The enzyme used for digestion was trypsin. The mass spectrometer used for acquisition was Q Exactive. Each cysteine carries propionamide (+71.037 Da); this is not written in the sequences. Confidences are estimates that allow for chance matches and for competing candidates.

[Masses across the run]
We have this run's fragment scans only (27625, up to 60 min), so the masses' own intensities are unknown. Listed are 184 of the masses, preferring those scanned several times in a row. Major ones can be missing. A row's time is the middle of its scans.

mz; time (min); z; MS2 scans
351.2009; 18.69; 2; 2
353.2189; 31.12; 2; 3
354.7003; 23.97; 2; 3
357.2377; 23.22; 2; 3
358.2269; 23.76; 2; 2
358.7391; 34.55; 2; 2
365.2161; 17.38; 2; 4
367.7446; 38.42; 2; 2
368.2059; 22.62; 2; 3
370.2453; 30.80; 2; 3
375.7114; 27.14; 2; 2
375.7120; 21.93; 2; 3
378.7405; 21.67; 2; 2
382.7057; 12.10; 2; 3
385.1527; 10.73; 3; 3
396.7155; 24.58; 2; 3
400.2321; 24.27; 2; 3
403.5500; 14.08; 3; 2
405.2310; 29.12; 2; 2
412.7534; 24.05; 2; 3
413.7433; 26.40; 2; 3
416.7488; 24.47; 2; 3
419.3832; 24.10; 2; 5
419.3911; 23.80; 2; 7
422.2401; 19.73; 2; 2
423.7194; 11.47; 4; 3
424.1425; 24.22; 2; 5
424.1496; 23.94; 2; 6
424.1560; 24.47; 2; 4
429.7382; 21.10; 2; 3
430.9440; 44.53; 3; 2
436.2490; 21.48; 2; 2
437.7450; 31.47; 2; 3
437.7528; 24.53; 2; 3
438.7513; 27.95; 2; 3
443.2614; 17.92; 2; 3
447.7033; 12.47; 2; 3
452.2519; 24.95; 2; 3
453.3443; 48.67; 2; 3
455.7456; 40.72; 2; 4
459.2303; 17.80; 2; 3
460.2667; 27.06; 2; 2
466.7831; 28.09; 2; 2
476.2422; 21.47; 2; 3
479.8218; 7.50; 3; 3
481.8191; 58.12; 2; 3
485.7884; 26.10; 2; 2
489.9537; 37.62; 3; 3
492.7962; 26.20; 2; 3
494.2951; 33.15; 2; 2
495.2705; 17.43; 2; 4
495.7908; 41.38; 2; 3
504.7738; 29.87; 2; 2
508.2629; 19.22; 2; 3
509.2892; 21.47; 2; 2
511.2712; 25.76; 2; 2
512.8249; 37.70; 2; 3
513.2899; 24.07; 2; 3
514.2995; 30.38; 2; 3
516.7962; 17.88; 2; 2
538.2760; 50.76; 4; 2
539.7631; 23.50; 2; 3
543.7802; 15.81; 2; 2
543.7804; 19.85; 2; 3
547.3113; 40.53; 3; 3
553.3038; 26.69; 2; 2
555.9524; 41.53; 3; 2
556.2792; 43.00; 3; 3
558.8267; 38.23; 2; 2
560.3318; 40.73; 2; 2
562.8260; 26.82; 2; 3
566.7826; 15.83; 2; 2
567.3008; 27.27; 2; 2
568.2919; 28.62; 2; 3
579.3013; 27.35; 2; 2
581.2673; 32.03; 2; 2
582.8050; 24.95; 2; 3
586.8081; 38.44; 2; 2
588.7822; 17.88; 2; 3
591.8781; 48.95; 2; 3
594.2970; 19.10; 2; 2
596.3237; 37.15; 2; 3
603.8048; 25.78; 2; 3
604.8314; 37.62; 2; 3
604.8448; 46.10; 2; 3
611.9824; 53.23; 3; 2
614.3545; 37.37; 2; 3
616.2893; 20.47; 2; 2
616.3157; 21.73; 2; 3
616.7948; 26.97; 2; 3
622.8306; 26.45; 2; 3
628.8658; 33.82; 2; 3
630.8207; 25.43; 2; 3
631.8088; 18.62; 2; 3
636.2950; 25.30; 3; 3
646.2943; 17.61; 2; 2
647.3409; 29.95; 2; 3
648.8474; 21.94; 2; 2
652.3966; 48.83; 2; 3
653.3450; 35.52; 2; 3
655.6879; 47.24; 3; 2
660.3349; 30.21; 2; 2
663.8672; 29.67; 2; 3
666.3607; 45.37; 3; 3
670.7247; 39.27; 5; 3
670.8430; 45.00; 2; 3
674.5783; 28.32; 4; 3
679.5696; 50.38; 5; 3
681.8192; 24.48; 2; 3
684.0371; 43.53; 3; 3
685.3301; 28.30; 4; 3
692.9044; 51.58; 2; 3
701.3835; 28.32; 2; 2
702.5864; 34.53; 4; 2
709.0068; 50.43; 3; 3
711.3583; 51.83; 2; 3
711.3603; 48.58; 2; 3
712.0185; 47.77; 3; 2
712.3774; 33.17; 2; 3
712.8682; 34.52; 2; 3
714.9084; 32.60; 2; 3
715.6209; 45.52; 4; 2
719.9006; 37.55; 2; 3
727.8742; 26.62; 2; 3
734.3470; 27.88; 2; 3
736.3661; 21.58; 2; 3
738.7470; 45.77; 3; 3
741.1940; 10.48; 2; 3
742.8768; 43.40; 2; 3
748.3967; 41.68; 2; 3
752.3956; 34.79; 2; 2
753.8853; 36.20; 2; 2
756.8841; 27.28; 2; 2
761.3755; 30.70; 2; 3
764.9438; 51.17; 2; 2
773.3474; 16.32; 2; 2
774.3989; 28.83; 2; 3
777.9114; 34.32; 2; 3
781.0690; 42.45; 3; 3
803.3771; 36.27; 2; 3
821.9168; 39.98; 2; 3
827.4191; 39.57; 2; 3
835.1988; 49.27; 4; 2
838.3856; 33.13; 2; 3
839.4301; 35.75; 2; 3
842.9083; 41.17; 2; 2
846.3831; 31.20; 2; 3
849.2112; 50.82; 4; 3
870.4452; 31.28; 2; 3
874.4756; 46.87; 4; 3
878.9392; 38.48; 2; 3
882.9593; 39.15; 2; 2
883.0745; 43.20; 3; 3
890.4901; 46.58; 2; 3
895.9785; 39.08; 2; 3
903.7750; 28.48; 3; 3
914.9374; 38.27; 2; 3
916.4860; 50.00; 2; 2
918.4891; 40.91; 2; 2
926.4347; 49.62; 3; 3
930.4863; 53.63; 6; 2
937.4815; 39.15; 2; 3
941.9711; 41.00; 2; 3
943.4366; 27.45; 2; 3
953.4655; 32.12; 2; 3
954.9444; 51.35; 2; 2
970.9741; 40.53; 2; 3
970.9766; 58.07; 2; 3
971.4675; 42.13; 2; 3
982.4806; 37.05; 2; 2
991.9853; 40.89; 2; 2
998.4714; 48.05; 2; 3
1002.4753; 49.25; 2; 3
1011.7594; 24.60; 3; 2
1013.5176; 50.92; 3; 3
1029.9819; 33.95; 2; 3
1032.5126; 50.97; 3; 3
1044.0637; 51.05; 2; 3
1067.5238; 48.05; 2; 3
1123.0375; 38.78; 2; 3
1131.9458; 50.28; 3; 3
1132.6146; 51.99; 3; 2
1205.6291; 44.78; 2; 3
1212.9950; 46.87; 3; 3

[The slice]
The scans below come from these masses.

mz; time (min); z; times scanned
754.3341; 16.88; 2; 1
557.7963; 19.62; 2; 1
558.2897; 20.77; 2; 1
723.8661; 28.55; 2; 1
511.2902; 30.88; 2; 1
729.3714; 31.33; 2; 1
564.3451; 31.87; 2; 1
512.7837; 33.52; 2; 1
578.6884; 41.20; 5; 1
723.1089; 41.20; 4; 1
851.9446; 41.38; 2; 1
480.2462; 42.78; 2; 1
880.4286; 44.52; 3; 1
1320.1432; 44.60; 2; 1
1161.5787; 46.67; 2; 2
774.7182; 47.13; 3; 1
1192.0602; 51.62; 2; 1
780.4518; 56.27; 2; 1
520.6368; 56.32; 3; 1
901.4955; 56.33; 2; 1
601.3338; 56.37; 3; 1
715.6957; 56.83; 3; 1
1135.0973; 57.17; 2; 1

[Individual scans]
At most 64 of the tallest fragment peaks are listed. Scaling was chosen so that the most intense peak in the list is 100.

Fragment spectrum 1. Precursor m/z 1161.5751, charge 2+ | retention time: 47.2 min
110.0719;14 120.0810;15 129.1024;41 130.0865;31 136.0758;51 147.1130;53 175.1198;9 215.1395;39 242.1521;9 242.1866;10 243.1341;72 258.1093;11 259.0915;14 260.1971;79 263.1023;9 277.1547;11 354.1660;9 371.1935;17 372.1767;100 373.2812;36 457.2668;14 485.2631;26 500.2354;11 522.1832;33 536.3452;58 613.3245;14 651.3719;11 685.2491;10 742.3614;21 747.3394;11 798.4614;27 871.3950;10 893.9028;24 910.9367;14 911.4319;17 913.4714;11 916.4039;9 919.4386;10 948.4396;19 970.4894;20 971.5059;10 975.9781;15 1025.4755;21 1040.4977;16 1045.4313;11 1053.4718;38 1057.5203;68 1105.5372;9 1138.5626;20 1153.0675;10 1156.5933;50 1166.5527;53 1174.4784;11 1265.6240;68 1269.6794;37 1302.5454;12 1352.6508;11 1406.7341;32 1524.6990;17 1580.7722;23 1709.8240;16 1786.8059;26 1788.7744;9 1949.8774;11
Proposed peptide: LEEIQECHLVSGDFDYLLK, probability 0.99
Fragment ions: 147.1130 = y1, 260.1971 = y2, 373.2812 = y3, 536.3452 = y4, 651.3719 = y5, 913.4714 = y7, 970.4894 = y8, 1057.5203 = y9, 1156.5933 = y10, 1269.6794 = y11, 1406.7341 = y12, 1580.7722 = y13, 1709.8240 = y14, 919.4386 = y15^2, 975.9781 = y16^2, 1040.4977 = y17^2, 243.1341 = b2, 372.1767 = b3, 485.2631 = b4, 613.3245 = b5, 742.3614 = b6, 916.4039 = b7, 1053.4718 = b8, 1166.5527 = b9, 1265.6240 = b10, 1352.6508 = b11, 1524.6990 = b13, 1786.8059 = b15, 893.9028 = b15^2, 1949.8774 = b16, 129.1024 = y1-H2O, 130.0865 = y1-NH3, 242.1866 = y2-H2O, 910.9367 = y15-NH3^2, 354.1660 = b3-H2O, 215.1395 = a2, 457.2668 = a4, 1025.4755 = a8, 1138.5626 = a9, 1153.0675 = precursor-NH3^2, 242.1521 = internal-IQ, 258.1093 = internal-QE, 259.0915 = internal-EE, 263.1023 = internal-DF, 277.1547 = internal-YL, 371.1935 = internal-EIQ, 500.2354 = internal-EEIQ, 110.0719 = immonium H, 120.0810 = immonium F, 136.0758 = immonium Y, 911.4319 = y15-NH3^2 iso1

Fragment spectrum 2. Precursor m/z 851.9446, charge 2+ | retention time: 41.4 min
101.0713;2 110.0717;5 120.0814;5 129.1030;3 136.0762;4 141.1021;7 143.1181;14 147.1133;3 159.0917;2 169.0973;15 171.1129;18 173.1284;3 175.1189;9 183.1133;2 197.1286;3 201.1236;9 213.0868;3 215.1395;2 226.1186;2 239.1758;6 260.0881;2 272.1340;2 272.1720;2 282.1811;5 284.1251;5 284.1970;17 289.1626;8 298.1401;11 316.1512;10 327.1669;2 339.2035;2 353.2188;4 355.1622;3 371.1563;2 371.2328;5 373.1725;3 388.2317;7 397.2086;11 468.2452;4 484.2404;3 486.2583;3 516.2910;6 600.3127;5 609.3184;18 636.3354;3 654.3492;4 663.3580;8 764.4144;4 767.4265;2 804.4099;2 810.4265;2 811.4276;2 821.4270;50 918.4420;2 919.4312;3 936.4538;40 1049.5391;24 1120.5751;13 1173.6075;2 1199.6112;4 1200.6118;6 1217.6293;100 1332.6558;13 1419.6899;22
Proposed peptide: GLISDPALDGTFQVNR, probability 0.99
Fragment ions: 175.1189 = y1, 289.1626 = y2, 388.2317 = y3, 516.2910 = y4, 663.3580 = y5, 821.4270 = y7, 936.4538 = y8, 1049.5391 = y9, 1120.5751 = y10, 1217.6293 = y11, 609.3184 = y11^2, 1332.6558 = y12, 1419.6899 = y13, 171.1129 = b2, 284.1970 = b3, 371.2328 = b4, 486.2583 = b5, 654.3492 = b7, 767.4265 = b8, 272.1340 = y2-NH3, 918.4420 = y8-H2O, 919.4312 = y8-NH3, 1199.6112 = y11-H2O, 1200.6118 = y11-NH3, 600.3127 = y11-H2O^2, 353.2188 = b4-H2O, 468.2452 = b5-H2O, 636.3354 = b7-H2O, 143.1181 = a2, 141.1021 = internal-PA-CO, 169.0973 = internal-PA, 173.1284 = internal-IS-CO, 183.1133 = internal-IS-H2O, 201.1236 = internal-IS, 213.0868 = internal-DP, 282.1811 = internal-PAL, 284.1251 = internal-DPA, 298.1401 = internal-ISD-H2O, 316.1512 = internal-ISD, 371.1563 = internal-SDPA, 397.2086 = internal-DPAL, 101.0713 = immonium Q, 120.0814 = immonium F

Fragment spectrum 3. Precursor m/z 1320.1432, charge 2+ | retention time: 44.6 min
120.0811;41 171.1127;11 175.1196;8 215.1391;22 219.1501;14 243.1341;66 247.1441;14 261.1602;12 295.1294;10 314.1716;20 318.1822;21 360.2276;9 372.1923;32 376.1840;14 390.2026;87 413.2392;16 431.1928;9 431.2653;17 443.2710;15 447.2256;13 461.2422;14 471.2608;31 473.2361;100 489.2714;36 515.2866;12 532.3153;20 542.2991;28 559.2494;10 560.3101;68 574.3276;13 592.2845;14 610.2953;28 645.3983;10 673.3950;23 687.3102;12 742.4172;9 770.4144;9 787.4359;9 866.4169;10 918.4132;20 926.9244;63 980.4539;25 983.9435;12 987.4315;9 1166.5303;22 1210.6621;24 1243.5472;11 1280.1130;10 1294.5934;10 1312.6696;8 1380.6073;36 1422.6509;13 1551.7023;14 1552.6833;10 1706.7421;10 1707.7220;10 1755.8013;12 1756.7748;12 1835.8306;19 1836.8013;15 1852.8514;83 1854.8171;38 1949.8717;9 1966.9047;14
Proposed peptide: ELFVALNPGFEQQWNQQHPNDK, probability 0.99
Fragment ions: 376.1840 = y3, 473.2361 = y4, 610.2953 = y5, 866.4169 = y7, 980.4539 = y8, 1166.5303 = y9, 1294.5934 = y10, 1422.6509 = y11, 1551.7023 = y12, 1755.8013 = y14, 1852.8514 = y15, 926.9244 = y15^2, 983.9435 = y16^2, 243.1341 = b2, 390.2026 = b3, 489.2714 = b4, 560.3101 = b5, 673.3950 = b6, 787.4359 = b7, 592.2845 = y5-H2O, 1835.8306 = y15-NH3, 918.4132 = y15-NH3^2, 1949.8717 = y16-NH3, 372.1923 = b3-H2O, 471.2608 = b4-H2O, 542.2991 = b5-H2O, 770.4144 = b7-NH3, 215.1391 = a2, 532.3153 = a5, 645.3983 = a6, 171.1127 = internal-VA, 219.1501 = internal-FV-CO, 247.1441 = internal-FV, 261.1602 = internal-LF, 318.1822 = internal-FVA, 360.2276 = internal-LFV, 431.1928 = internal-PGFE, 431.2653 = internal-LFVA, 559.2494 = internal-PGFEQ, 687.3102 = internal-PGFEQQ, 120.0811 = immonium F

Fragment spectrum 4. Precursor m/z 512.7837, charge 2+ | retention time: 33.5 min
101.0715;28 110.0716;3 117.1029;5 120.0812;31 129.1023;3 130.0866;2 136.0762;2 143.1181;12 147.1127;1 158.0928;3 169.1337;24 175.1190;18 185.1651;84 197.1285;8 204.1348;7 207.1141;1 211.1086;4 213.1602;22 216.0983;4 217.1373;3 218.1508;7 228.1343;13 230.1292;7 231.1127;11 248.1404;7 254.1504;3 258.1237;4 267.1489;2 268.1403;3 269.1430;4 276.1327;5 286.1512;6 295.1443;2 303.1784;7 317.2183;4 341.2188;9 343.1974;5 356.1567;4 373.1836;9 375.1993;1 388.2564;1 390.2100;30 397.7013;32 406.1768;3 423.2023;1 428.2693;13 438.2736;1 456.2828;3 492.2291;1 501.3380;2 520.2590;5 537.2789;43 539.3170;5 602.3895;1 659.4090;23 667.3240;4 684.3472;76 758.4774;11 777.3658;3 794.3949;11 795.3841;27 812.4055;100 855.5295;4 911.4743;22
Proposed peptide: IVQFFSQR, probability 0.99
Fragment ions: 175.1190 = y1, 303.1784 = y2, 390.2100 = y3, 537.2789 = y4, 269.1430 = y4^2, 684.3472 = y5, 812.4055 = y6, 911.4743 = y7, 213.1602 = b2, 341.2188 = b3, 158.0928 = y1-NH3, 286.1512 = y2-NH3, 373.1836 = y3-NH3, 667.3240 = y5-NH3, 794.3949 = y6-H2O, 795.3841 = y6-NH3, 397.7013 = y6-H2O^2, 185.1651 = a2, 216.0983 = internal-SQ, 228.1343 = internal-VQ, 248.1404 = internal-QF-CO, 267.1489 = internal-FF-CO, 276.1327 = internal-QF, 295.1443 = internal-FF, 423.2023 = internal-QFF, 101.0715 = immonium Q, 120.0812 = immonium F

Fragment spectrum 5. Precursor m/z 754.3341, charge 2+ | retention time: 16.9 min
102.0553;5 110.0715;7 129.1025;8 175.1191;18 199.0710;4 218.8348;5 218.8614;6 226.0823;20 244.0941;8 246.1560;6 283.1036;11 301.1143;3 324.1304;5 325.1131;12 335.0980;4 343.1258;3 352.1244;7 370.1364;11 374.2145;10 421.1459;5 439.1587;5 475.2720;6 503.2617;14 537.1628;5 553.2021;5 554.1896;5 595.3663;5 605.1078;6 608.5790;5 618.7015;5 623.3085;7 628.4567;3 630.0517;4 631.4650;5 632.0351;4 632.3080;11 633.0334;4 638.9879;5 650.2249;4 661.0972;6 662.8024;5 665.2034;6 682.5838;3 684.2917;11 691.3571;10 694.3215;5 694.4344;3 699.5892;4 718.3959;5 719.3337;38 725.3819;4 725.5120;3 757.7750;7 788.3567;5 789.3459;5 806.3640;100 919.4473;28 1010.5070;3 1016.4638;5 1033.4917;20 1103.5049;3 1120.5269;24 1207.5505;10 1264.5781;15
Proposed peptide: none found

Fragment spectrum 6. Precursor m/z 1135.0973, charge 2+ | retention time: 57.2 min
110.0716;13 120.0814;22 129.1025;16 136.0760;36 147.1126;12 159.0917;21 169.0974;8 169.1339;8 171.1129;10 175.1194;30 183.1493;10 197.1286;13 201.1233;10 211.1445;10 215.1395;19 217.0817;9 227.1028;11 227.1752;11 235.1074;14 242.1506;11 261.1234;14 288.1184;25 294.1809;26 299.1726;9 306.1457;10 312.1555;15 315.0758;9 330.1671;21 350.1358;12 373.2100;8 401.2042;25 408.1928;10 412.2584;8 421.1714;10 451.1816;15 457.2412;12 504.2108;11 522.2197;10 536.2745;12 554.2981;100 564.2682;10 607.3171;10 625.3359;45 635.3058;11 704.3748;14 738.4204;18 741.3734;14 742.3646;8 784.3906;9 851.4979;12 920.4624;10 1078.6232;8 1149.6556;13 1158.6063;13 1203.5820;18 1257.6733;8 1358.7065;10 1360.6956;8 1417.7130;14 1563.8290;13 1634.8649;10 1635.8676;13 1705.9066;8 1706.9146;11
Proposed peptide: ITDAYAADADIANLLLAPYFK, probability 0.99
Fragment ions: 147.1126 = y1, 294.1809 = y2, 457.2412 = y3, 554.2981 = y4, 625.3359 = y5, 738.4204 = y6, 851.4979 = y7, 1078.6232 = y9, 1149.6556 = y10, 1563.8290 = y14, 1634.8649 = y15, 1705.9066 = y16, 215.1395 = b2, 330.1671 = b3, 401.2042 = b4, 564.2682 = b5, 635.3058 = b6, 129.1025 = y1-H2O, 197.1286 = b2-H2O, 312.1555 = b3-H2O, 373.2100 = a4, 536.2745 = a5, 169.0974 = internal-AP, 217.0817 = internal-TD, 227.1752 = internal-LL, 235.1074 = internal-AY, 261.1234 = internal-PY, 288.1184 = internal-TDA, 299.1726 = internal-IAN, 306.1457 = internal-AYA, 350.1358 = internal-DAY, 408.1928 = internal-PYF, 412.2584 = internal-IANL, 421.1714 = internal-DAYA, 451.1816 = internal-TDAY, 120.0814 = immonium F, 136.0760 = immonium Y, 1635.8676 = y15 iso1, 1706.9146 = y16 iso1

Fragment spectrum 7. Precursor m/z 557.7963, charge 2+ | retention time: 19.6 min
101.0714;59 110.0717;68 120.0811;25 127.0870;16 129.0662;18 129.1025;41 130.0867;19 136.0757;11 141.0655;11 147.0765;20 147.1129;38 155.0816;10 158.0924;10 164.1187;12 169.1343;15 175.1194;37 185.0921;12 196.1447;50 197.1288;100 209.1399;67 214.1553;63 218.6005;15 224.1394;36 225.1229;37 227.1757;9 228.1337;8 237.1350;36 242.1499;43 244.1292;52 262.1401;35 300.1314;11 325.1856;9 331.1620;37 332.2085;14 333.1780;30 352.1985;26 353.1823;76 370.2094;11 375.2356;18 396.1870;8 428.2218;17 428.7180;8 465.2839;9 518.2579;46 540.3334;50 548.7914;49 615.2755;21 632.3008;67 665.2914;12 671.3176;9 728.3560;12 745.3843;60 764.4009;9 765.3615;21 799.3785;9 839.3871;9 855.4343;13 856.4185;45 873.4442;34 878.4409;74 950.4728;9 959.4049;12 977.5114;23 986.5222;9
Proposed peptide: QLQLNGQADK, probability 0.99
Fragment ions: 147.1129 = y1, 262.1401 = y2, 333.1780 = y3, 518.2579 = y5, 632.3008 = y6, 745.3843 = y7, 873.4442 = y8, 986.5222 = y9, 242.1499 = b2, 370.2094 = b3, 129.1025 = y1-H2O, 130.0867 = y1-NH3, 244.1292 = y2-H2O, 615.2755 = y6-NH3, 728.3560 = y7-NH3, 855.4343 = y8-H2O, 856.4185 = y8-NH3, 428.2218 = y8-H2O^2, 224.1394 = b2-H2O, 225.1229 = b2-NH3, 352.1985 = b3-H2O, 353.1823 = b3-NH3, 465.2839 = b4-H2O, 764.4009 = b7-H2O, 950.4728 = b9-H2O, 101.0714 = a1, 214.1553 = a2, 548.7914 = precursor-H2O^2, 228.1337 = internal-LN, 300.1314 = internal-NGQ

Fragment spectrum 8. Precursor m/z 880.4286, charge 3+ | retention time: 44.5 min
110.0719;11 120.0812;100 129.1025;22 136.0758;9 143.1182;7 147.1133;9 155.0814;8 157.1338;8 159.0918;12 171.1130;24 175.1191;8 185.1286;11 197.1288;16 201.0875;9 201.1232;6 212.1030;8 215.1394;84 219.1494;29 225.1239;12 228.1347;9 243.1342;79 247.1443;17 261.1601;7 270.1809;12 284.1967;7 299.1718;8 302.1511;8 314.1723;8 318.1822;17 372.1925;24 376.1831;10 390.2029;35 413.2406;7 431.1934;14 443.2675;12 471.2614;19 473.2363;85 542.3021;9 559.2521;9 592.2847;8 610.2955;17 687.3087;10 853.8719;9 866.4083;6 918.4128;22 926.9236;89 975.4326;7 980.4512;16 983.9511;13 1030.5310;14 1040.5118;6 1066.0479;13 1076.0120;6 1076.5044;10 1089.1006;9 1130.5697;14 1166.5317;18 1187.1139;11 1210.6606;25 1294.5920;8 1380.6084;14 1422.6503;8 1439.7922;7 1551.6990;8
The same neutral mass as scan 3, at another charge and at about the same time. Shared peaks include that scan's y7, y8, y9, y10, y11, y12, y15^2 and y16^2.
Proposed peptide: ELFVALNPGFEQQWNQQHPNDK, probability 0.99
Fragment ions: 147.1133 = y1, 376.1831 = y3, 473.2363 = y4, 610.2955 = y5, 866.4083 = y7, 980.4512 = y8, 1166.5317 = y9, 1294.5920 = y10, 1422.6503 = y11, 1551.6990 = y12, 926.9236 = y15^2, 983.9511 = y16^2, 1076.0120 = y18^2, 243.1342 = b2, 390.2029 = b3, 129.1025 = y1-H2O, 592.2847 = y5-H2O, 918.4128 = y15-NH3^2, 975.4326 = y16-NH3^2, 225.1239 = b2-H2O, 372.1925 = b3-H2O, 471.2614 = b4-H2O, 542.3021 = b5-H2O, 215.1394 = a2, 143.1182 = internal-VA-CO, 155.0814 = internal-PG, 157.1338 = internal-AL-CO, 171.1130 = internal-VA, 185.1286 = internal-AL, 212.1030 = internal-NP, 219.1494 = internal-FV-CO, 228.1347 = internal-LN, 247.1443 = internal-FV, 261.1601 = internal-LF, 284.1967 = internal-VAL, 299.1718 = internal-ALN, 302.1511 = internal-PGF, 318.1822 = internal-FVA, 431.1934 = internal-PGFE, 559.2521 = internal-PGFEQ, 687.3087 = internal-PGFEQQ, 110.0719 = immonium H, 120.0812 = immonium F, 159.0918 = immonium W, 1076.5044 = y18^2 iso1

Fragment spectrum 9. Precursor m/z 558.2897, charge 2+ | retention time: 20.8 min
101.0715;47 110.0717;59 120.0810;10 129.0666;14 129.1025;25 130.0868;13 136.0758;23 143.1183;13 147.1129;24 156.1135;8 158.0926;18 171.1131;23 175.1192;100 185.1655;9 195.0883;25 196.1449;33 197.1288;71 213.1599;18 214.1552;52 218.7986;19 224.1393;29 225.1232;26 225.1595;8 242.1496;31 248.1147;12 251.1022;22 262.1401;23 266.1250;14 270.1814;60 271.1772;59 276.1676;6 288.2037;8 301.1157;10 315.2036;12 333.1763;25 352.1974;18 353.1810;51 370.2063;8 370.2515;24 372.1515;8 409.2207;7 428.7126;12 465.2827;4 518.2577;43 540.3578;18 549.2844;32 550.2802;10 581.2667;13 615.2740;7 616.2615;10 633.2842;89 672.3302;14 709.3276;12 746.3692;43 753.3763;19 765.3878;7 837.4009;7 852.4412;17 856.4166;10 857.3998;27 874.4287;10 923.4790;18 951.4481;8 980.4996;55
Relative to scan 7, the neutral mass is about 0.99 Da heavier. Shared peaks include scan 7's b2, b3, y1, y2, y3 and y5. Shifted by that mass: scan 7's y6 to 633.2842, y7 to 746.3692, y8 to 874.4287.
Proposed peptide: QLQLN[+0.9840]GQADK, probability 0.99
Fragment ions: 147.1129 = y1, 262.1401 = y2, 333.1763 = y3, 518.2577 = y5, 633.2842 = y6, 746.3692 = y7, 874.4287 = y8, 242.1496 = b2, 370.2063 = b3, 129.1025 = y1-H2O, 130.0868 = y1-NH3, 615.2740 = y6-H2O, 616.2615 = y6-NH3, 856.4166 = y8-H2O, 857.3998 = y8-NH3, 428.7126 = y8-H2O^2, 224.1393 = b2-H2O, 225.1232 = b2-NH3, 352.1974 = b3-H2O, 353.1810 = b3-NH3, 465.2827 = b4-H2O, 765.3878 = b7-H2O, 951.4481 = b9-H2O, 101.0715 = a1, 214.1552 = a2, 549.2844 = precursor-H2O^2, 301.1157 = internal-N[+0.9840]GQ, 372.1515 = internal-N[+0.9840]GQA

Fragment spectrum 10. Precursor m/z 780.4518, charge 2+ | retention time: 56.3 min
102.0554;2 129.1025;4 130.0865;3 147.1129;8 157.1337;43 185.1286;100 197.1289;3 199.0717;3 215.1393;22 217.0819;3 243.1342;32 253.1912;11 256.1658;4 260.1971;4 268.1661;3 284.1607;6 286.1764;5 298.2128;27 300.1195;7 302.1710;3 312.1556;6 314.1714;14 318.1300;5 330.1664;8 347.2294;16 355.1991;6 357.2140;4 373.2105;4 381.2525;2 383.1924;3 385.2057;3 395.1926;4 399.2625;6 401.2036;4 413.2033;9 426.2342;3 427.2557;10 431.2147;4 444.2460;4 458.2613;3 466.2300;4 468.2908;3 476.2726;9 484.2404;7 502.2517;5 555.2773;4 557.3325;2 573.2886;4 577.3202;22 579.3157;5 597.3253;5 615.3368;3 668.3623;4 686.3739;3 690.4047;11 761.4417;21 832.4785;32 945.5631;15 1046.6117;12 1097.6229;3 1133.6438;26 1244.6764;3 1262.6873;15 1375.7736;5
Proposed peptide: LALESTLAAITESLK, probability 0.99
Fragment ions: 147.1129 = y1, 260.1971 = y2, 347.2294 = y3, 476.2726 = y4, 577.3202 = y5, 690.4047 = y6, 761.4417 = y7, 832.4785 = y8, 945.5631 = y9, 1046.6117 = y10, 1133.6438 = y11, 1262.6873 = y12, 1375.7736 = y13, 185.1286 = b2, 298.2128 = b3, 427.2557 = b4, 615.3368 = b6, 129.1025 = y1-H2O, 130.0865 = y1-NH3, 458.2613 = y4-H2O, 1244.6764 = y12-H2O, 597.3253 = b6-H2O, 157.1337 = a2, 399.2625 = a4, 197.1289 = internal-TL-H2O, 199.0717 = internal-ES-H2O, 215.1393 = internal-TL, 217.0819 = internal-ES, 243.1342 = internal-LE, 256.1658 = internal-LAA, 268.1661 = internal-TLA-H2O, 284.1607 = internal-STL-H2O, 286.1764 = internal-TLA, 300.1195 = internal-EST-H2O, 302.1710 = internal-STL, 312.1556 = internal-LES-H2O, 314.1714 = internal-ALE, 318.1300 = internal-EST, 330.1664 = internal-LES, 357.2140 = internal-TLAA, 373.2105 = internal-STLA, 401.2036 = internal-ALES, 431.2147 = internal-LEST, 102.0554 = immonium E

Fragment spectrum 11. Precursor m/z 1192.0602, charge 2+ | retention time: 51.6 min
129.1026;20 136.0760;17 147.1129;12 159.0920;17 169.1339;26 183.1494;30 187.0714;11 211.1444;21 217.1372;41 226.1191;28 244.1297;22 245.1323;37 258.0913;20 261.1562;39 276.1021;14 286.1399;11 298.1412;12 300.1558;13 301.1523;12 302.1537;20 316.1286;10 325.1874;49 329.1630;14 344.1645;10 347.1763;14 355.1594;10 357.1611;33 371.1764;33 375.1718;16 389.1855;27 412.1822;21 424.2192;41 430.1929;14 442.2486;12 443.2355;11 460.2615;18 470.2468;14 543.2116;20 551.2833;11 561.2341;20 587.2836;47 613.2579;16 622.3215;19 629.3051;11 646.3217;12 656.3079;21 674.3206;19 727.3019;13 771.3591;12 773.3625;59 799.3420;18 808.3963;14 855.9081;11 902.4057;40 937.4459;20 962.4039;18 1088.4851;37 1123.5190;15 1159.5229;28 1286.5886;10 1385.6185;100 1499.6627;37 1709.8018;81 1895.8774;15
Proposed peptide: IMGSVGEPINPEAWEWYYNK, probability 0.99
Fragment ions: 147.1129 = y1, 261.1562 = y2, 424.2192 = y3, 587.2836 = y4, 773.3625 = y5, 902.4057 = y6, 1088.4851 = y7, 1159.5229 = y8, 1385.6185 = y10, 1499.6627 = y11, 1709.8018 = y13, 1895.8774 = y15, 245.1323 = b2, 302.1537 = b3, 389.1855 = b4, 674.3206 = b7, 129.1026 = y1-H2O, 244.1297 = y2-NH3, 371.1764 = b4-H2O, 470.2468 = b5-H2O, 656.3079 = b7-H2O, 217.1372 = a2, 646.3217 = a7, 183.1494 = internal-PI-CO, 187.0714 = internal-GE, 211.1444 = internal-PI, 258.0913 = internal-MGS-H2O, 276.1021 = internal-MGS, 286.1399 = internal-VGE, 298.1412 = internal-PEA, 301.1523 = internal-GSVG, 316.1286 = internal-WE, 325.1874 = internal-PIN, 375.1718 = internal-MGSV, 412.1822 = internal-NPEA, 551.2833 = internal-PINPE, 622.3215 = internal-PINPEA, 799.3420 = internal-PEAWEW, 136.0760 = immonium Y, 159.0920 = immonium W

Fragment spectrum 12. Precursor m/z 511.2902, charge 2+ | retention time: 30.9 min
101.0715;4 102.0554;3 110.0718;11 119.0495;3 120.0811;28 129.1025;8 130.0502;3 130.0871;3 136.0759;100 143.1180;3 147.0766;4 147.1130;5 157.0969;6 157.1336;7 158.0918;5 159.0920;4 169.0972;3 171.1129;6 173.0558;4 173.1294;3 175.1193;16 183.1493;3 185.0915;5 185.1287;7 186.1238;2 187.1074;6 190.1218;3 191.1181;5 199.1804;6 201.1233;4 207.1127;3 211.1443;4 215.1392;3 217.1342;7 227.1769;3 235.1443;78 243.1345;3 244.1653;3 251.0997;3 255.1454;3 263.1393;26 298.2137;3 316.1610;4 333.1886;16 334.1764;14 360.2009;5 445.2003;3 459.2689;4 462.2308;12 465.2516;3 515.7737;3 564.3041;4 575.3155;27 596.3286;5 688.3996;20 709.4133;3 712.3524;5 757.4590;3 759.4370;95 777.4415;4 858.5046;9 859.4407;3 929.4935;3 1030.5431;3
Proposed peptide: YVALLEGTR, probability 0.99
Fragment ions: 175.1193 = y1, 333.1886 = y3, 462.2308 = y4, 575.3155 = y5, 688.3996 = y6, 759.4370 = y7, 858.5046 = y8, 263.1393 = b2, 334.1764 = b3, 158.0918 = y1-NH3, 445.2003 = y4-NH3, 235.1443 = a2, 143.1180 = internal-VA-CO, 157.1336 = internal-AL-CO, 171.1129 = internal-VA, 185.1287 = internal-AL, 199.1804 = internal-LL-CO, 215.1392 = internal-LE-CO, 227.1769 = internal-LL, 243.1345 = internal-LE, 298.2137 = internal-ALL, 102.0554 = immonium E, 136.0759 = immonium Y

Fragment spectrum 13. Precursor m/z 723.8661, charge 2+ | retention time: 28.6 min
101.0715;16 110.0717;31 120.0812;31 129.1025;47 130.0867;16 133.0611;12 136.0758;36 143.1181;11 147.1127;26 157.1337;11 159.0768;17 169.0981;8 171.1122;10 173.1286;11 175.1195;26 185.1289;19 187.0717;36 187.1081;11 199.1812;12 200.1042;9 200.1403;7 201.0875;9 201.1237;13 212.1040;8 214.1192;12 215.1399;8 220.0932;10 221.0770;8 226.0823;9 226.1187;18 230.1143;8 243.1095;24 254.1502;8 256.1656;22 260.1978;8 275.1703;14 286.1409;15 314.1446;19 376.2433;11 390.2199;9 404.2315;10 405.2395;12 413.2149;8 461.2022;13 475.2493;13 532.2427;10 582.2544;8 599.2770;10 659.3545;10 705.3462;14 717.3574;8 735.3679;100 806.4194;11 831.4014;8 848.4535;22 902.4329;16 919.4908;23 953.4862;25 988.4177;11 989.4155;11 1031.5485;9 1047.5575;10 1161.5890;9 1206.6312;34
Proposed peptide: DAVNQAIPYAEAGK, probability 0.99
Fragment ions: 147.1127 = y1, 275.1703 = y3, 475.2493 = y5, 735.3679 = y7, 848.4535 = y8, 919.4908 = y9, 1047.5575 = y10, 1161.5890 = y11, 187.0717 = b2, 286.1409 = b3, 599.2770 = b6, 129.1025 = y1-H2O, 130.0867 = y1-NH3, 187.1081 = y2-NH3, 717.3574 = y7-H2O, 582.2544 = b6-NH3, 159.0768 = a2, 314.1446 = internal-NQA, 413.2149 = internal-AVNQ, 461.2022 = internal-PYAE, 532.2427 = internal-PYAEA, 101.0715 = immonium Q, 136.0758 = immonium Y

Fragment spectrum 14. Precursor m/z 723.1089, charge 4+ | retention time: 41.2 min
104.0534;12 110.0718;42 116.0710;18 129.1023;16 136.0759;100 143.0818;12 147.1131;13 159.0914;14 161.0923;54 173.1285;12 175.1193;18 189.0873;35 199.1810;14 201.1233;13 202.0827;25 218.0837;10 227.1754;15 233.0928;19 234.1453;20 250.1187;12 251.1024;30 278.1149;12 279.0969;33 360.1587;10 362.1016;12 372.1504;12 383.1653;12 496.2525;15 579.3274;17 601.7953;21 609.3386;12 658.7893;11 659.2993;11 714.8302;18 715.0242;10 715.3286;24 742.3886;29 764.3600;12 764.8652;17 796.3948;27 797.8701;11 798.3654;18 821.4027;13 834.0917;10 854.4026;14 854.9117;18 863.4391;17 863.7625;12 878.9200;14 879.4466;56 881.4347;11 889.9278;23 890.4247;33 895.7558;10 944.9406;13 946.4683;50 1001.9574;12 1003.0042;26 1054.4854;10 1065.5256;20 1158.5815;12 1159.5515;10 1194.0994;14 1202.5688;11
Proposed peptide: TSNSIASSHILALNYDHWHYSFVAR, probability 0.99
Fragment ions: 175.1193 = y1, 579.3274 = y5, 742.3886 = y6, 879.4466 = y7, 1065.5256 = y8, 1202.5688 = y9, 601.7953 = y9^2, 659.2993 = y10^2, 797.8701 = y12^2, 854.4026 = y13^2, 889.9278 = y14^2, 946.4683 = y15^2, 1003.0042 = y16^2, 1158.5815 = y19^2, 1194.0994 = y20^2, 796.3948 = y20^3, 834.0917 = y21^3, 189.0873 = b2, 372.1504 = b4-H2O, 161.0923 = a2, 173.1285 = internal-SI-CO, 199.1810 = internal-IL-CO, 201.1233 = internal-SI, 202.0827 = internal-SN, 227.1754 = internal-IL, 233.0928 = internal-YS-H2O, 250.1187 = internal-NY-CO, 251.1024 = internal-YS, 278.1149 = internal-NY, 279.0969 = internal-YD, 383.1653 = internal-ASSH, 110.0718 = immonium H, 136.0759 = immonium Y, 159.0914 = immonium W, 798.3654 = y12^2 iso1, 854.9117 = y13^2 iso1, 890.4247 = y14^2 iso1

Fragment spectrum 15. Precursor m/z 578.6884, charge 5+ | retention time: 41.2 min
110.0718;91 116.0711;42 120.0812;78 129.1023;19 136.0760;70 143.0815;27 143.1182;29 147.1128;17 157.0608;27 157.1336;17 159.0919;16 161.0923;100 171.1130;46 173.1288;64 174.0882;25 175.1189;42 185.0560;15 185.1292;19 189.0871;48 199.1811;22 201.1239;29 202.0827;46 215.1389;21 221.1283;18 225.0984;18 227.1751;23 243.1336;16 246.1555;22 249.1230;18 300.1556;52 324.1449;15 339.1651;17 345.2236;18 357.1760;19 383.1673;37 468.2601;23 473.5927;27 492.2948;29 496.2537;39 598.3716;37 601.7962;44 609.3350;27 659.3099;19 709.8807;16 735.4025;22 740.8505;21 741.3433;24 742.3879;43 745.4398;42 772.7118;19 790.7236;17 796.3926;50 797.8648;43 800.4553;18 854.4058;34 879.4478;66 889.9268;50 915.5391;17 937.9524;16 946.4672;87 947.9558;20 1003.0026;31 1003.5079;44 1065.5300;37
Same neutral mass as scan 14, in a different charge state and at about the same time. Recurring here: scan 14's y9^2, y10^2, y12^2, y13^2, y14^2, y15^2, y16^2 and y20^3.
Proposed peptide: TSNSIASSHILALNYDHWHYSFVAR, probability 0.99
Fragment ions: 175.1189 = y1, 246.1555 = y2, 345.2236 = y3, 492.2948 = y4, 742.3879 = y6, 879.4478 = y7, 1065.5300 = y8, 601.7962 = y9^2, 659.3099 = y10^2, 740.8505 = y11^2, 797.8648 = y12^2, 854.4058 = y13^2, 889.9268 = y14^2, 946.4672 = y15^2, 1003.0026 = y16^2, 772.7118 = y19^3, 796.3926 = y20^3, 189.0871 = b2, 937.9524 = y15-NH3^2, 161.0923 = a2, 143.1182 = internal-VA-CO, 157.1336 = internal-IA-CO, 171.1130 = internal-VA, 173.1288 = internal-SI-CO, 174.0882 = internal-SN-CO, 185.1292 = internal-IA, 199.1811 = internal-IL-CO, 201.1239 = internal-SI, 202.0827 = internal-SN, 225.0984 = internal-SH, 227.1751 = internal-IL, 324.1449 = internal-HW, 383.1673 = internal-ASSH, 110.0718 = immonium H, 120.0812 = immonium F, 136.0760 = immonium Y, 159.0919 = immonium W, 1003.5079 = y16^2 iso1

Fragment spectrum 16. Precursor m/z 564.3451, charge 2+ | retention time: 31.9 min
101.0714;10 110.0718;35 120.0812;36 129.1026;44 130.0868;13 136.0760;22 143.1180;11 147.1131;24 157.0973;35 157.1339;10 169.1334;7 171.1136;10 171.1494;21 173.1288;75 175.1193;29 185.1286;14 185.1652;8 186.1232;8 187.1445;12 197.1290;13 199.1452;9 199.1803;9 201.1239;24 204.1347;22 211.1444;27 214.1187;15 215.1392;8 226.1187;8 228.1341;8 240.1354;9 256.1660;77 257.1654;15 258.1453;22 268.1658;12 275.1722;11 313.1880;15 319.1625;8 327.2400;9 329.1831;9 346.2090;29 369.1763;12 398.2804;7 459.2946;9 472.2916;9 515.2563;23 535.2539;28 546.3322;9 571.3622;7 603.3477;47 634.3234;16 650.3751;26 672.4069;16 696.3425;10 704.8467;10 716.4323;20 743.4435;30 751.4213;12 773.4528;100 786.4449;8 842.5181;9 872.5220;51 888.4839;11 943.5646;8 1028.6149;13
Proposed peptide: VGVVGLGSIAQK, probability 0.99
Fragment ions: 147.1131 = y1, 275.1722 = y2, 346.2090 = y3, 459.2946 = y4, 603.3477 = y6, 716.4323 = y7, 773.4528 = y8, 872.5220 = y9, 1028.6149 = y11, 157.0973 = b2, 256.1660 = b3, 130.0868 = y1-NH3, 258.1453 = y2-NH3, 329.1831 = y3-NH3, 129.1026 = a2, 143.1180 = internal-GL-CO, 157.1339 = internal-IA-CO, 171.1136 = internal-GL, 171.1494 = internal-VV-CO, 173.1288 = internal-SI-CO, 185.1286 = internal-IA, 199.1452 = internal-VV, 201.1239 = internal-SI, 228.1341 = internal-GLG, 313.1880 = internal-IAQ, 101.0714 = immonium Q

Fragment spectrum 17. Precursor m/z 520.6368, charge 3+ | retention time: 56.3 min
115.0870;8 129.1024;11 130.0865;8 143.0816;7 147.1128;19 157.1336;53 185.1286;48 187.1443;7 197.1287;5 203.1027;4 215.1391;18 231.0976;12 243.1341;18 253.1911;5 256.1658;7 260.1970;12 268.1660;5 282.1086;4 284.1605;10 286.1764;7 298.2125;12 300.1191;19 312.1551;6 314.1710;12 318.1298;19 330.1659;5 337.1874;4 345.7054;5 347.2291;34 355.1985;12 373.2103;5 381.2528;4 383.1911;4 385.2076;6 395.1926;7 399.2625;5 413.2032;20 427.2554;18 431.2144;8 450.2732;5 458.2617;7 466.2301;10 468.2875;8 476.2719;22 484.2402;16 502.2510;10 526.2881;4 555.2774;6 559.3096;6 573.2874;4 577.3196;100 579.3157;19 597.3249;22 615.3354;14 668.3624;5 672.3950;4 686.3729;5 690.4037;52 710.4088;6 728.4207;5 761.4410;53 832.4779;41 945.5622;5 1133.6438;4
The same neutral mass as scan 10, at another charge and at about the same time. Recurring here: scan 10's y3, y4, y5, y6, y7, y8, y9 and y11.
Proposed peptide: LALESTLAAITESLK, probability 0.99
Fragment ions: 147.1128 = y1, 260.1970 = y2, 347.2291 = y3, 476.2719 = y4, 577.3196 = y5, 690.4037 = y6, 345.7054 = y6^2, 761.4410 = y7, 832.4779 = y8, 945.5622 = y9, 1133.6438 = y11, 185.1286 = b2, 298.2125 = b3, 427.2554 = b4, 615.3354 = b6, 728.4207 = b7, 129.1024 = y1-H2O, 130.0865 = y1-NH3, 458.2617 = y4-H2O, 559.3096 = y5-H2O, 672.3950 = y6-H2O, 597.3249 = b6-H2O, 710.4088 = b7-H2O, 157.1336 = a2, 399.2625 = a4, 115.0870 = internal-AA-CO, 143.0816 = internal-AA, 187.1443 = internal-TL-CO, 197.1287 = internal-TL-H2O, 203.1027 = internal-TE-CO, 215.1391 = internal-TL, 231.0976 = internal-TE, 243.1341 = internal-LE, 256.1658 = internal-LAA, 268.1660 = internal-TLA-H2O, 286.1764 = internal-TLA, 300.1191 = internal-EST-H2O, 312.1551 = internal-LES-H2O, 314.1710 = internal-ALE, 318.1298 = internal-EST, 330.1659 = internal-LES, 373.2103 = internal-STLA, 431.2144 = internal-LEST

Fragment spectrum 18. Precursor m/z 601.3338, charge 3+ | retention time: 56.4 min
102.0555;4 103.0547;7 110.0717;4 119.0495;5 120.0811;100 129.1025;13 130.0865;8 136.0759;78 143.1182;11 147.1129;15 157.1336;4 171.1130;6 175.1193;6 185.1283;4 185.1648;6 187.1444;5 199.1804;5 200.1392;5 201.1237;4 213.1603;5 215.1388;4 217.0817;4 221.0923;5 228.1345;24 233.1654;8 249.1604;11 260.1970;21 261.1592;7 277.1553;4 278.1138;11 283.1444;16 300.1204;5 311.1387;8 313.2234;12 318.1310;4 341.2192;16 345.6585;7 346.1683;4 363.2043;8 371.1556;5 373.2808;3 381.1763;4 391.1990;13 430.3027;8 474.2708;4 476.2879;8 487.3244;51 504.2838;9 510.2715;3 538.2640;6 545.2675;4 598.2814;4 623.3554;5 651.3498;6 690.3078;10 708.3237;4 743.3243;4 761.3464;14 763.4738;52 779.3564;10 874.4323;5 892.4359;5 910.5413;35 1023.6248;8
Proposed peptide: YGGLSETALFYIGGIIK, probability 0.90
Fragment ions: 147.1129 = y1, 260.1970 = y2, 373.2808 = y3, 187.1444 = y3^2, 430.3027 = y4, 487.3244 = y5, 763.4738 = y7, 910.5413 = y8, 1023.6248 = y9, 221.0923 = b2, 278.1138 = b3, 391.1990 = b4, 708.3237 = b7, 779.3564 = b8, 892.4359 = b9, 129.1025 = y1-H2O, 130.0865 = y1-NH3, 690.3078 = b7-H2O, 761.3464 = b8-H2O, 874.4323 = b9-H2O, 363.2043 = a4, 143.1182 = internal-GL-CO, 157.1336 = internal-AL-CO, 171.1130 = internal-GL, 185.1283 = internal-AL, 201.1237 = internal-LS, 217.0817 = internal-SE, 228.1345 = internal-GGL, 233.1654 = internal-LF-CO, 249.1604 = internal-YI-CO, 261.1592 = internal-LF, 277.1553 = internal-YI, 283.1444 = internal-FY-CO, 300.1204 = internal-SET-H2O, 311.1387 = internal-FY, 318.1310 = internal-SET, 341.2192 = internal-IGGI, 102.0555 = immonium E, 120.0811 = immonium F, 136.0759 = immonium Y

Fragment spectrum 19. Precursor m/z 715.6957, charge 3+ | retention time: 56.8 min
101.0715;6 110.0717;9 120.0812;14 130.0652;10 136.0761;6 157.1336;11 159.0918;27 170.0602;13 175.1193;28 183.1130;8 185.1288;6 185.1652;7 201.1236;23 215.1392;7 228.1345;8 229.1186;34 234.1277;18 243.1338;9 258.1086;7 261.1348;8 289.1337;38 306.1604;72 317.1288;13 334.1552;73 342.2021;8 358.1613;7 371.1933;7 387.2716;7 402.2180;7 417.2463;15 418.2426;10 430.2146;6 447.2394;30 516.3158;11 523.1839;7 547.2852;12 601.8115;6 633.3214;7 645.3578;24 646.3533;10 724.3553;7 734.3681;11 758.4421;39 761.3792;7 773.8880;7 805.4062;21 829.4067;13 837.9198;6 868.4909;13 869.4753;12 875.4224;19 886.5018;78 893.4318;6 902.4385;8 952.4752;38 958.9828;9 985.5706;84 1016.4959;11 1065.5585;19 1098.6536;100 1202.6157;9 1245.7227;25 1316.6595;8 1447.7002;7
Proposed peptide: IDLEQVMNHLFATTDLER, probability 0.99
Fragment ions: 175.1193 = y1, 417.2463 = y3, 633.3214 = y5, 734.3681 = y6, 805.4062 = y7, 952.4752 = y8, 1065.5585 = y9, 1202.6157 = y10, 601.8115 = y10^2, 1316.6595 = y11, 1447.7002 = y12, 724.3553 = y12^2, 773.8880 = y13^2, 837.9198 = y14^2, 902.4385 = y15^2, 958.9828 = y16^2, 1016.4959 = y17^2, 229.1186 = b2, 342.2021 = b3, 829.4067 = b7, 893.4318 = y15-H2O^2, 201.1236 = a2, 358.1613 = internal-DLE, 371.1933 = internal-LEQ, 101.0715 = immonium Q, 110.0717 = immonium H, 120.0812 = immonium F

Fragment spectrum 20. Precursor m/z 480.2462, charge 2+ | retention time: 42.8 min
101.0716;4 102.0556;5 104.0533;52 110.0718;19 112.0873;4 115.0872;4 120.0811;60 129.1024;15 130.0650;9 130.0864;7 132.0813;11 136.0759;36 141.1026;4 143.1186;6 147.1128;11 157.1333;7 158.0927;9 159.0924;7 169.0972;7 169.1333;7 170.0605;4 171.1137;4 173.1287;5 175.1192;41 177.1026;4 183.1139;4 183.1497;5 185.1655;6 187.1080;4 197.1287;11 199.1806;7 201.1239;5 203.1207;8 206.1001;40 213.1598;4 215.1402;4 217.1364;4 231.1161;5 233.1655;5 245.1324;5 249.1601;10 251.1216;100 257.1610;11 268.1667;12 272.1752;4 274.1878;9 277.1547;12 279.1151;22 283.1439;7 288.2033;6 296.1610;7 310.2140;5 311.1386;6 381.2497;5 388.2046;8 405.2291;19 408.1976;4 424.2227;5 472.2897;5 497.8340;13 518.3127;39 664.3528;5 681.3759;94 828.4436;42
Proposed peptide: MFYLMVR, probability 0.99
Fragment ions: 175.1192 = y1, 274.1878 = y2, 405.2291 = y3, 518.3127 = y4, 681.3759 = y5, 828.4436 = y6, 279.1151 = b2, 158.0927 = y1-NH3, 257.1610 = y2-NH3, 388.2046 = y3-NH3, 664.3528 = y5-NH3, 251.1216 = a2, 203.1207 = internal-MV-CO, 217.1364 = internal-LM-CO, 231.1161 = internal-MV, 245.1324 = internal-LM, 249.1601 = internal-YL-CO, 277.1547 = internal-YL, 283.1439 = internal-FY-CO, 311.1386 = internal-FY, 408.1976 = internal-YLM, 424.2227 = internal-FYL, 104.0533 = immonium M, 112.0873 = immonium R-NH3, 120.0811 = immonium F, 136.0759 = immonium Y

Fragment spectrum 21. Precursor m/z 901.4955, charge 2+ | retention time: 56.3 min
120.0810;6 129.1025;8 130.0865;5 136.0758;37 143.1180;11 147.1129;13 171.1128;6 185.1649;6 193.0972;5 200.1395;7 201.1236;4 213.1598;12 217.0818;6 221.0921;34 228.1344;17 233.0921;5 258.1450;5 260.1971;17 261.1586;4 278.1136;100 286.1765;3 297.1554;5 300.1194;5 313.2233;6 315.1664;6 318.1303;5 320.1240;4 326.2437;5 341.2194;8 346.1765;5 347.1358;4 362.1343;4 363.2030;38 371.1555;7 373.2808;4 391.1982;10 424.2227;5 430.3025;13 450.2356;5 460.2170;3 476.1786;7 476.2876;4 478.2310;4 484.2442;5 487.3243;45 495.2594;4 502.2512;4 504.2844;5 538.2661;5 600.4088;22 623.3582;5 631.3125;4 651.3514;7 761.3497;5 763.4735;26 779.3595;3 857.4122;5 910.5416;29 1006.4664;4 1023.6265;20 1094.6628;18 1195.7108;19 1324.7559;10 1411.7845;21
Same neutral mass as scan 18, at another charge and at about the same time. Recurring here: scan 18's y1, y2, y3, y4, y5, y7, y8 and y9.
Proposed peptide: YGGLSETALFYIGGIIK, probability 0.99
Fragment ions: 147.1129 = y1, 260.1971 = y2, 373.2808 = y3, 430.3025 = y4, 487.3243 = y5, 600.4088 = y6, 763.4735 = y7, 910.5416 = y8, 1023.6265 = y9, 1094.6628 = y10, 1195.7108 = y11, 1324.7559 = y12, 1411.7845 = y13, 221.0921 = b2, 278.1136 = b3, 391.1982 = b4, 478.2310 = b5, 779.3595 = b8, 129.1025 = y1-H2O, 130.0865 = y1-NH3, 460.2170 = b5-H2O, 761.3497 = b8-H2O, 193.0972 = a2, 363.2030 = a4, 450.2356 = a5, 143.1180 = internal-GL-CO, 171.1128 = internal-GL, 201.1236 = internal-LS, 217.0818 = internal-SE, 228.1344 = internal-GGL, 258.1450 = internal-GLS, 261.1586 = internal-LF, 286.1765 = internal-TAL, 300.1194 = internal-SET-H2O, 315.1664 = internal-GGLS, 318.1303 = internal-SET, 341.2194 = internal-IGGI, 424.2227 = internal-LFY, 495.2594 = internal-ALFY, 120.0810 = immonium F, 136.0758 = immonium Y

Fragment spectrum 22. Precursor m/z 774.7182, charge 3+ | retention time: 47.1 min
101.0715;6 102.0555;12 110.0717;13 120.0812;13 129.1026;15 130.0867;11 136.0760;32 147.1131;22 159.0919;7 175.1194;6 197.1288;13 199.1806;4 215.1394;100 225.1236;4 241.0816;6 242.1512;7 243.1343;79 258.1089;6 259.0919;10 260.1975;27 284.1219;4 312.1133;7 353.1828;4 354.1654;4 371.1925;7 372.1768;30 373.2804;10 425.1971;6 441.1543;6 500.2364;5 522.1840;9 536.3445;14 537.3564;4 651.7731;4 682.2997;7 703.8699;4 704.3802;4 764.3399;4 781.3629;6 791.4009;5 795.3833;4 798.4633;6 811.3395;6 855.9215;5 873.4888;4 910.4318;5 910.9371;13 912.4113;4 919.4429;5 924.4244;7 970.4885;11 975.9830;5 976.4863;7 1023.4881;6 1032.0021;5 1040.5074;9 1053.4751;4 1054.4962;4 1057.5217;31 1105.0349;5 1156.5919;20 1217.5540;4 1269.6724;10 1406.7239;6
Same neutral mass as scan 1, in a different charge state and at about the same time. Recurring here: scan 1's y8, y9, y10, y11, y12, y15^2, y16^2 and y17^2.
Proposed peptide: LEEIQECHLVSGDFDYLLK, probability 0.99
Fragment ions: 147.1131 = y1, 260.1975 = y2, 373.2804 = y3, 536.3445 = y4, 970.4885 = y8, 1057.5217 = y9, 1156.5919 = y10, 1269.6724 = y11, 1406.7239 = y12, 703.8699 = y12^2, 919.4429 = y15^2, 975.9830 = y16^2, 1040.5074 = y17^2, 1105.0349 = y18^2, 243.1343 = b2, 372.1768 = b3, 1053.4751 = b8, 129.1026 = y1-H2O, 130.0867 = y1-NH3, 910.4318 = y15-H2O^2, 910.9371 = y15-NH3^2, 1032.0021 = y17-NH3^2, 225.1236 = b2-H2O, 354.1654 = b3-H2O, 215.1394 = a2, 241.0816 = internal-EE-H2O, 242.1512 = internal-IQ, 258.1089 = internal-QE, 259.0919 = internal-EE, 312.1133 = internal-CH, 353.1828 = internal-EIQ-H2O, 371.1925 = internal-EIQ, 425.1971 = internal-CHL, 441.1543 = internal-ECH, 500.2364 = internal-EEIQ, 101.0715 = immonium Q, 102.0555 = immonium E, 110.0717 = immonium H, 120.0812 = immonium F, 136.0760 = immonium Y, 976.4863 = y16^2 iso1

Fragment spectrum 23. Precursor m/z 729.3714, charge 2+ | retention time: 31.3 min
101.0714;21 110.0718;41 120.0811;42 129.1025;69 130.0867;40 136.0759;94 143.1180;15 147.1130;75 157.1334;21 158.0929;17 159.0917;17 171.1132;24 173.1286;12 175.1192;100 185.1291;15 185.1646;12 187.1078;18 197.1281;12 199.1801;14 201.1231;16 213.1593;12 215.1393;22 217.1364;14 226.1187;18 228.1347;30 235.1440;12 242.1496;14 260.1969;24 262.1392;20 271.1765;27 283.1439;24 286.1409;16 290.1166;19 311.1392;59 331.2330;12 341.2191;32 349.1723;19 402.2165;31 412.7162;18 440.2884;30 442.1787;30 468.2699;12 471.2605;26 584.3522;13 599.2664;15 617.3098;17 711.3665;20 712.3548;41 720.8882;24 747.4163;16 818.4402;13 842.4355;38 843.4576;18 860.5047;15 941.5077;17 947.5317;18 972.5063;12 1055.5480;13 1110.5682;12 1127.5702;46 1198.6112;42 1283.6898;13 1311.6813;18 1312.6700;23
Proposed peptide: none found
Several fragments fit a peptide of similar m/z: RGEIEASVVADAIK, charge 2, m/z 729.40; its peaks: 147.1130 = y1, 260.1969 = y2, 331.2330 = y3, 842.4355 = b8, 941.5077 = b9, 1127.5702 = b11, 1198.6112 = b12

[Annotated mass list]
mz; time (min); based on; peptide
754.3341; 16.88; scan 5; unknown
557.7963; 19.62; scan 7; QLQLNGQADK
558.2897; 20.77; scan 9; QLQLN[+0.9840]GQADK
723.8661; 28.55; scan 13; DAVNQAIPYAEAGK
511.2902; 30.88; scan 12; YVALLEGTR
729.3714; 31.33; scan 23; unknown
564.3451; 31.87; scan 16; VGVVGLGSIAQK
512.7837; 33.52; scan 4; IVQFFSQR
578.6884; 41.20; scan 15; TSNSIASSHILALNYDHWHYSFVAR
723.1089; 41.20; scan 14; TSNSIASSHILALNYDHWHYSFVAR
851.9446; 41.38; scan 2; GLISDPALDGTFQVNR
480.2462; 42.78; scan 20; MFYLMVR
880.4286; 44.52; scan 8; ELFVALNPGFEQQWNQQHPNDK
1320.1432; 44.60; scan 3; ELFVALNPGFEQQWNQQHPNDK
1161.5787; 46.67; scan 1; LEEIQECHLVSGDFDYLLK
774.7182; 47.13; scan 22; LEEIQECHLVSGDFDYLLK
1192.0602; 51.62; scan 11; IMGSVGEPINPEAWEWYYNK
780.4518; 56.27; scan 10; LALESTLAAITESLK
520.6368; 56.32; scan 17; LALESTLAAITESLK
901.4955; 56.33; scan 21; YGGLSETALFYIGGIIK
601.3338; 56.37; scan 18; YGGLSETALFYIGGIIK
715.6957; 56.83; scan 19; IDLEQVMNHLFATTDLER
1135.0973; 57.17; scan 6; ITDAYAADADIANLLLAPYFK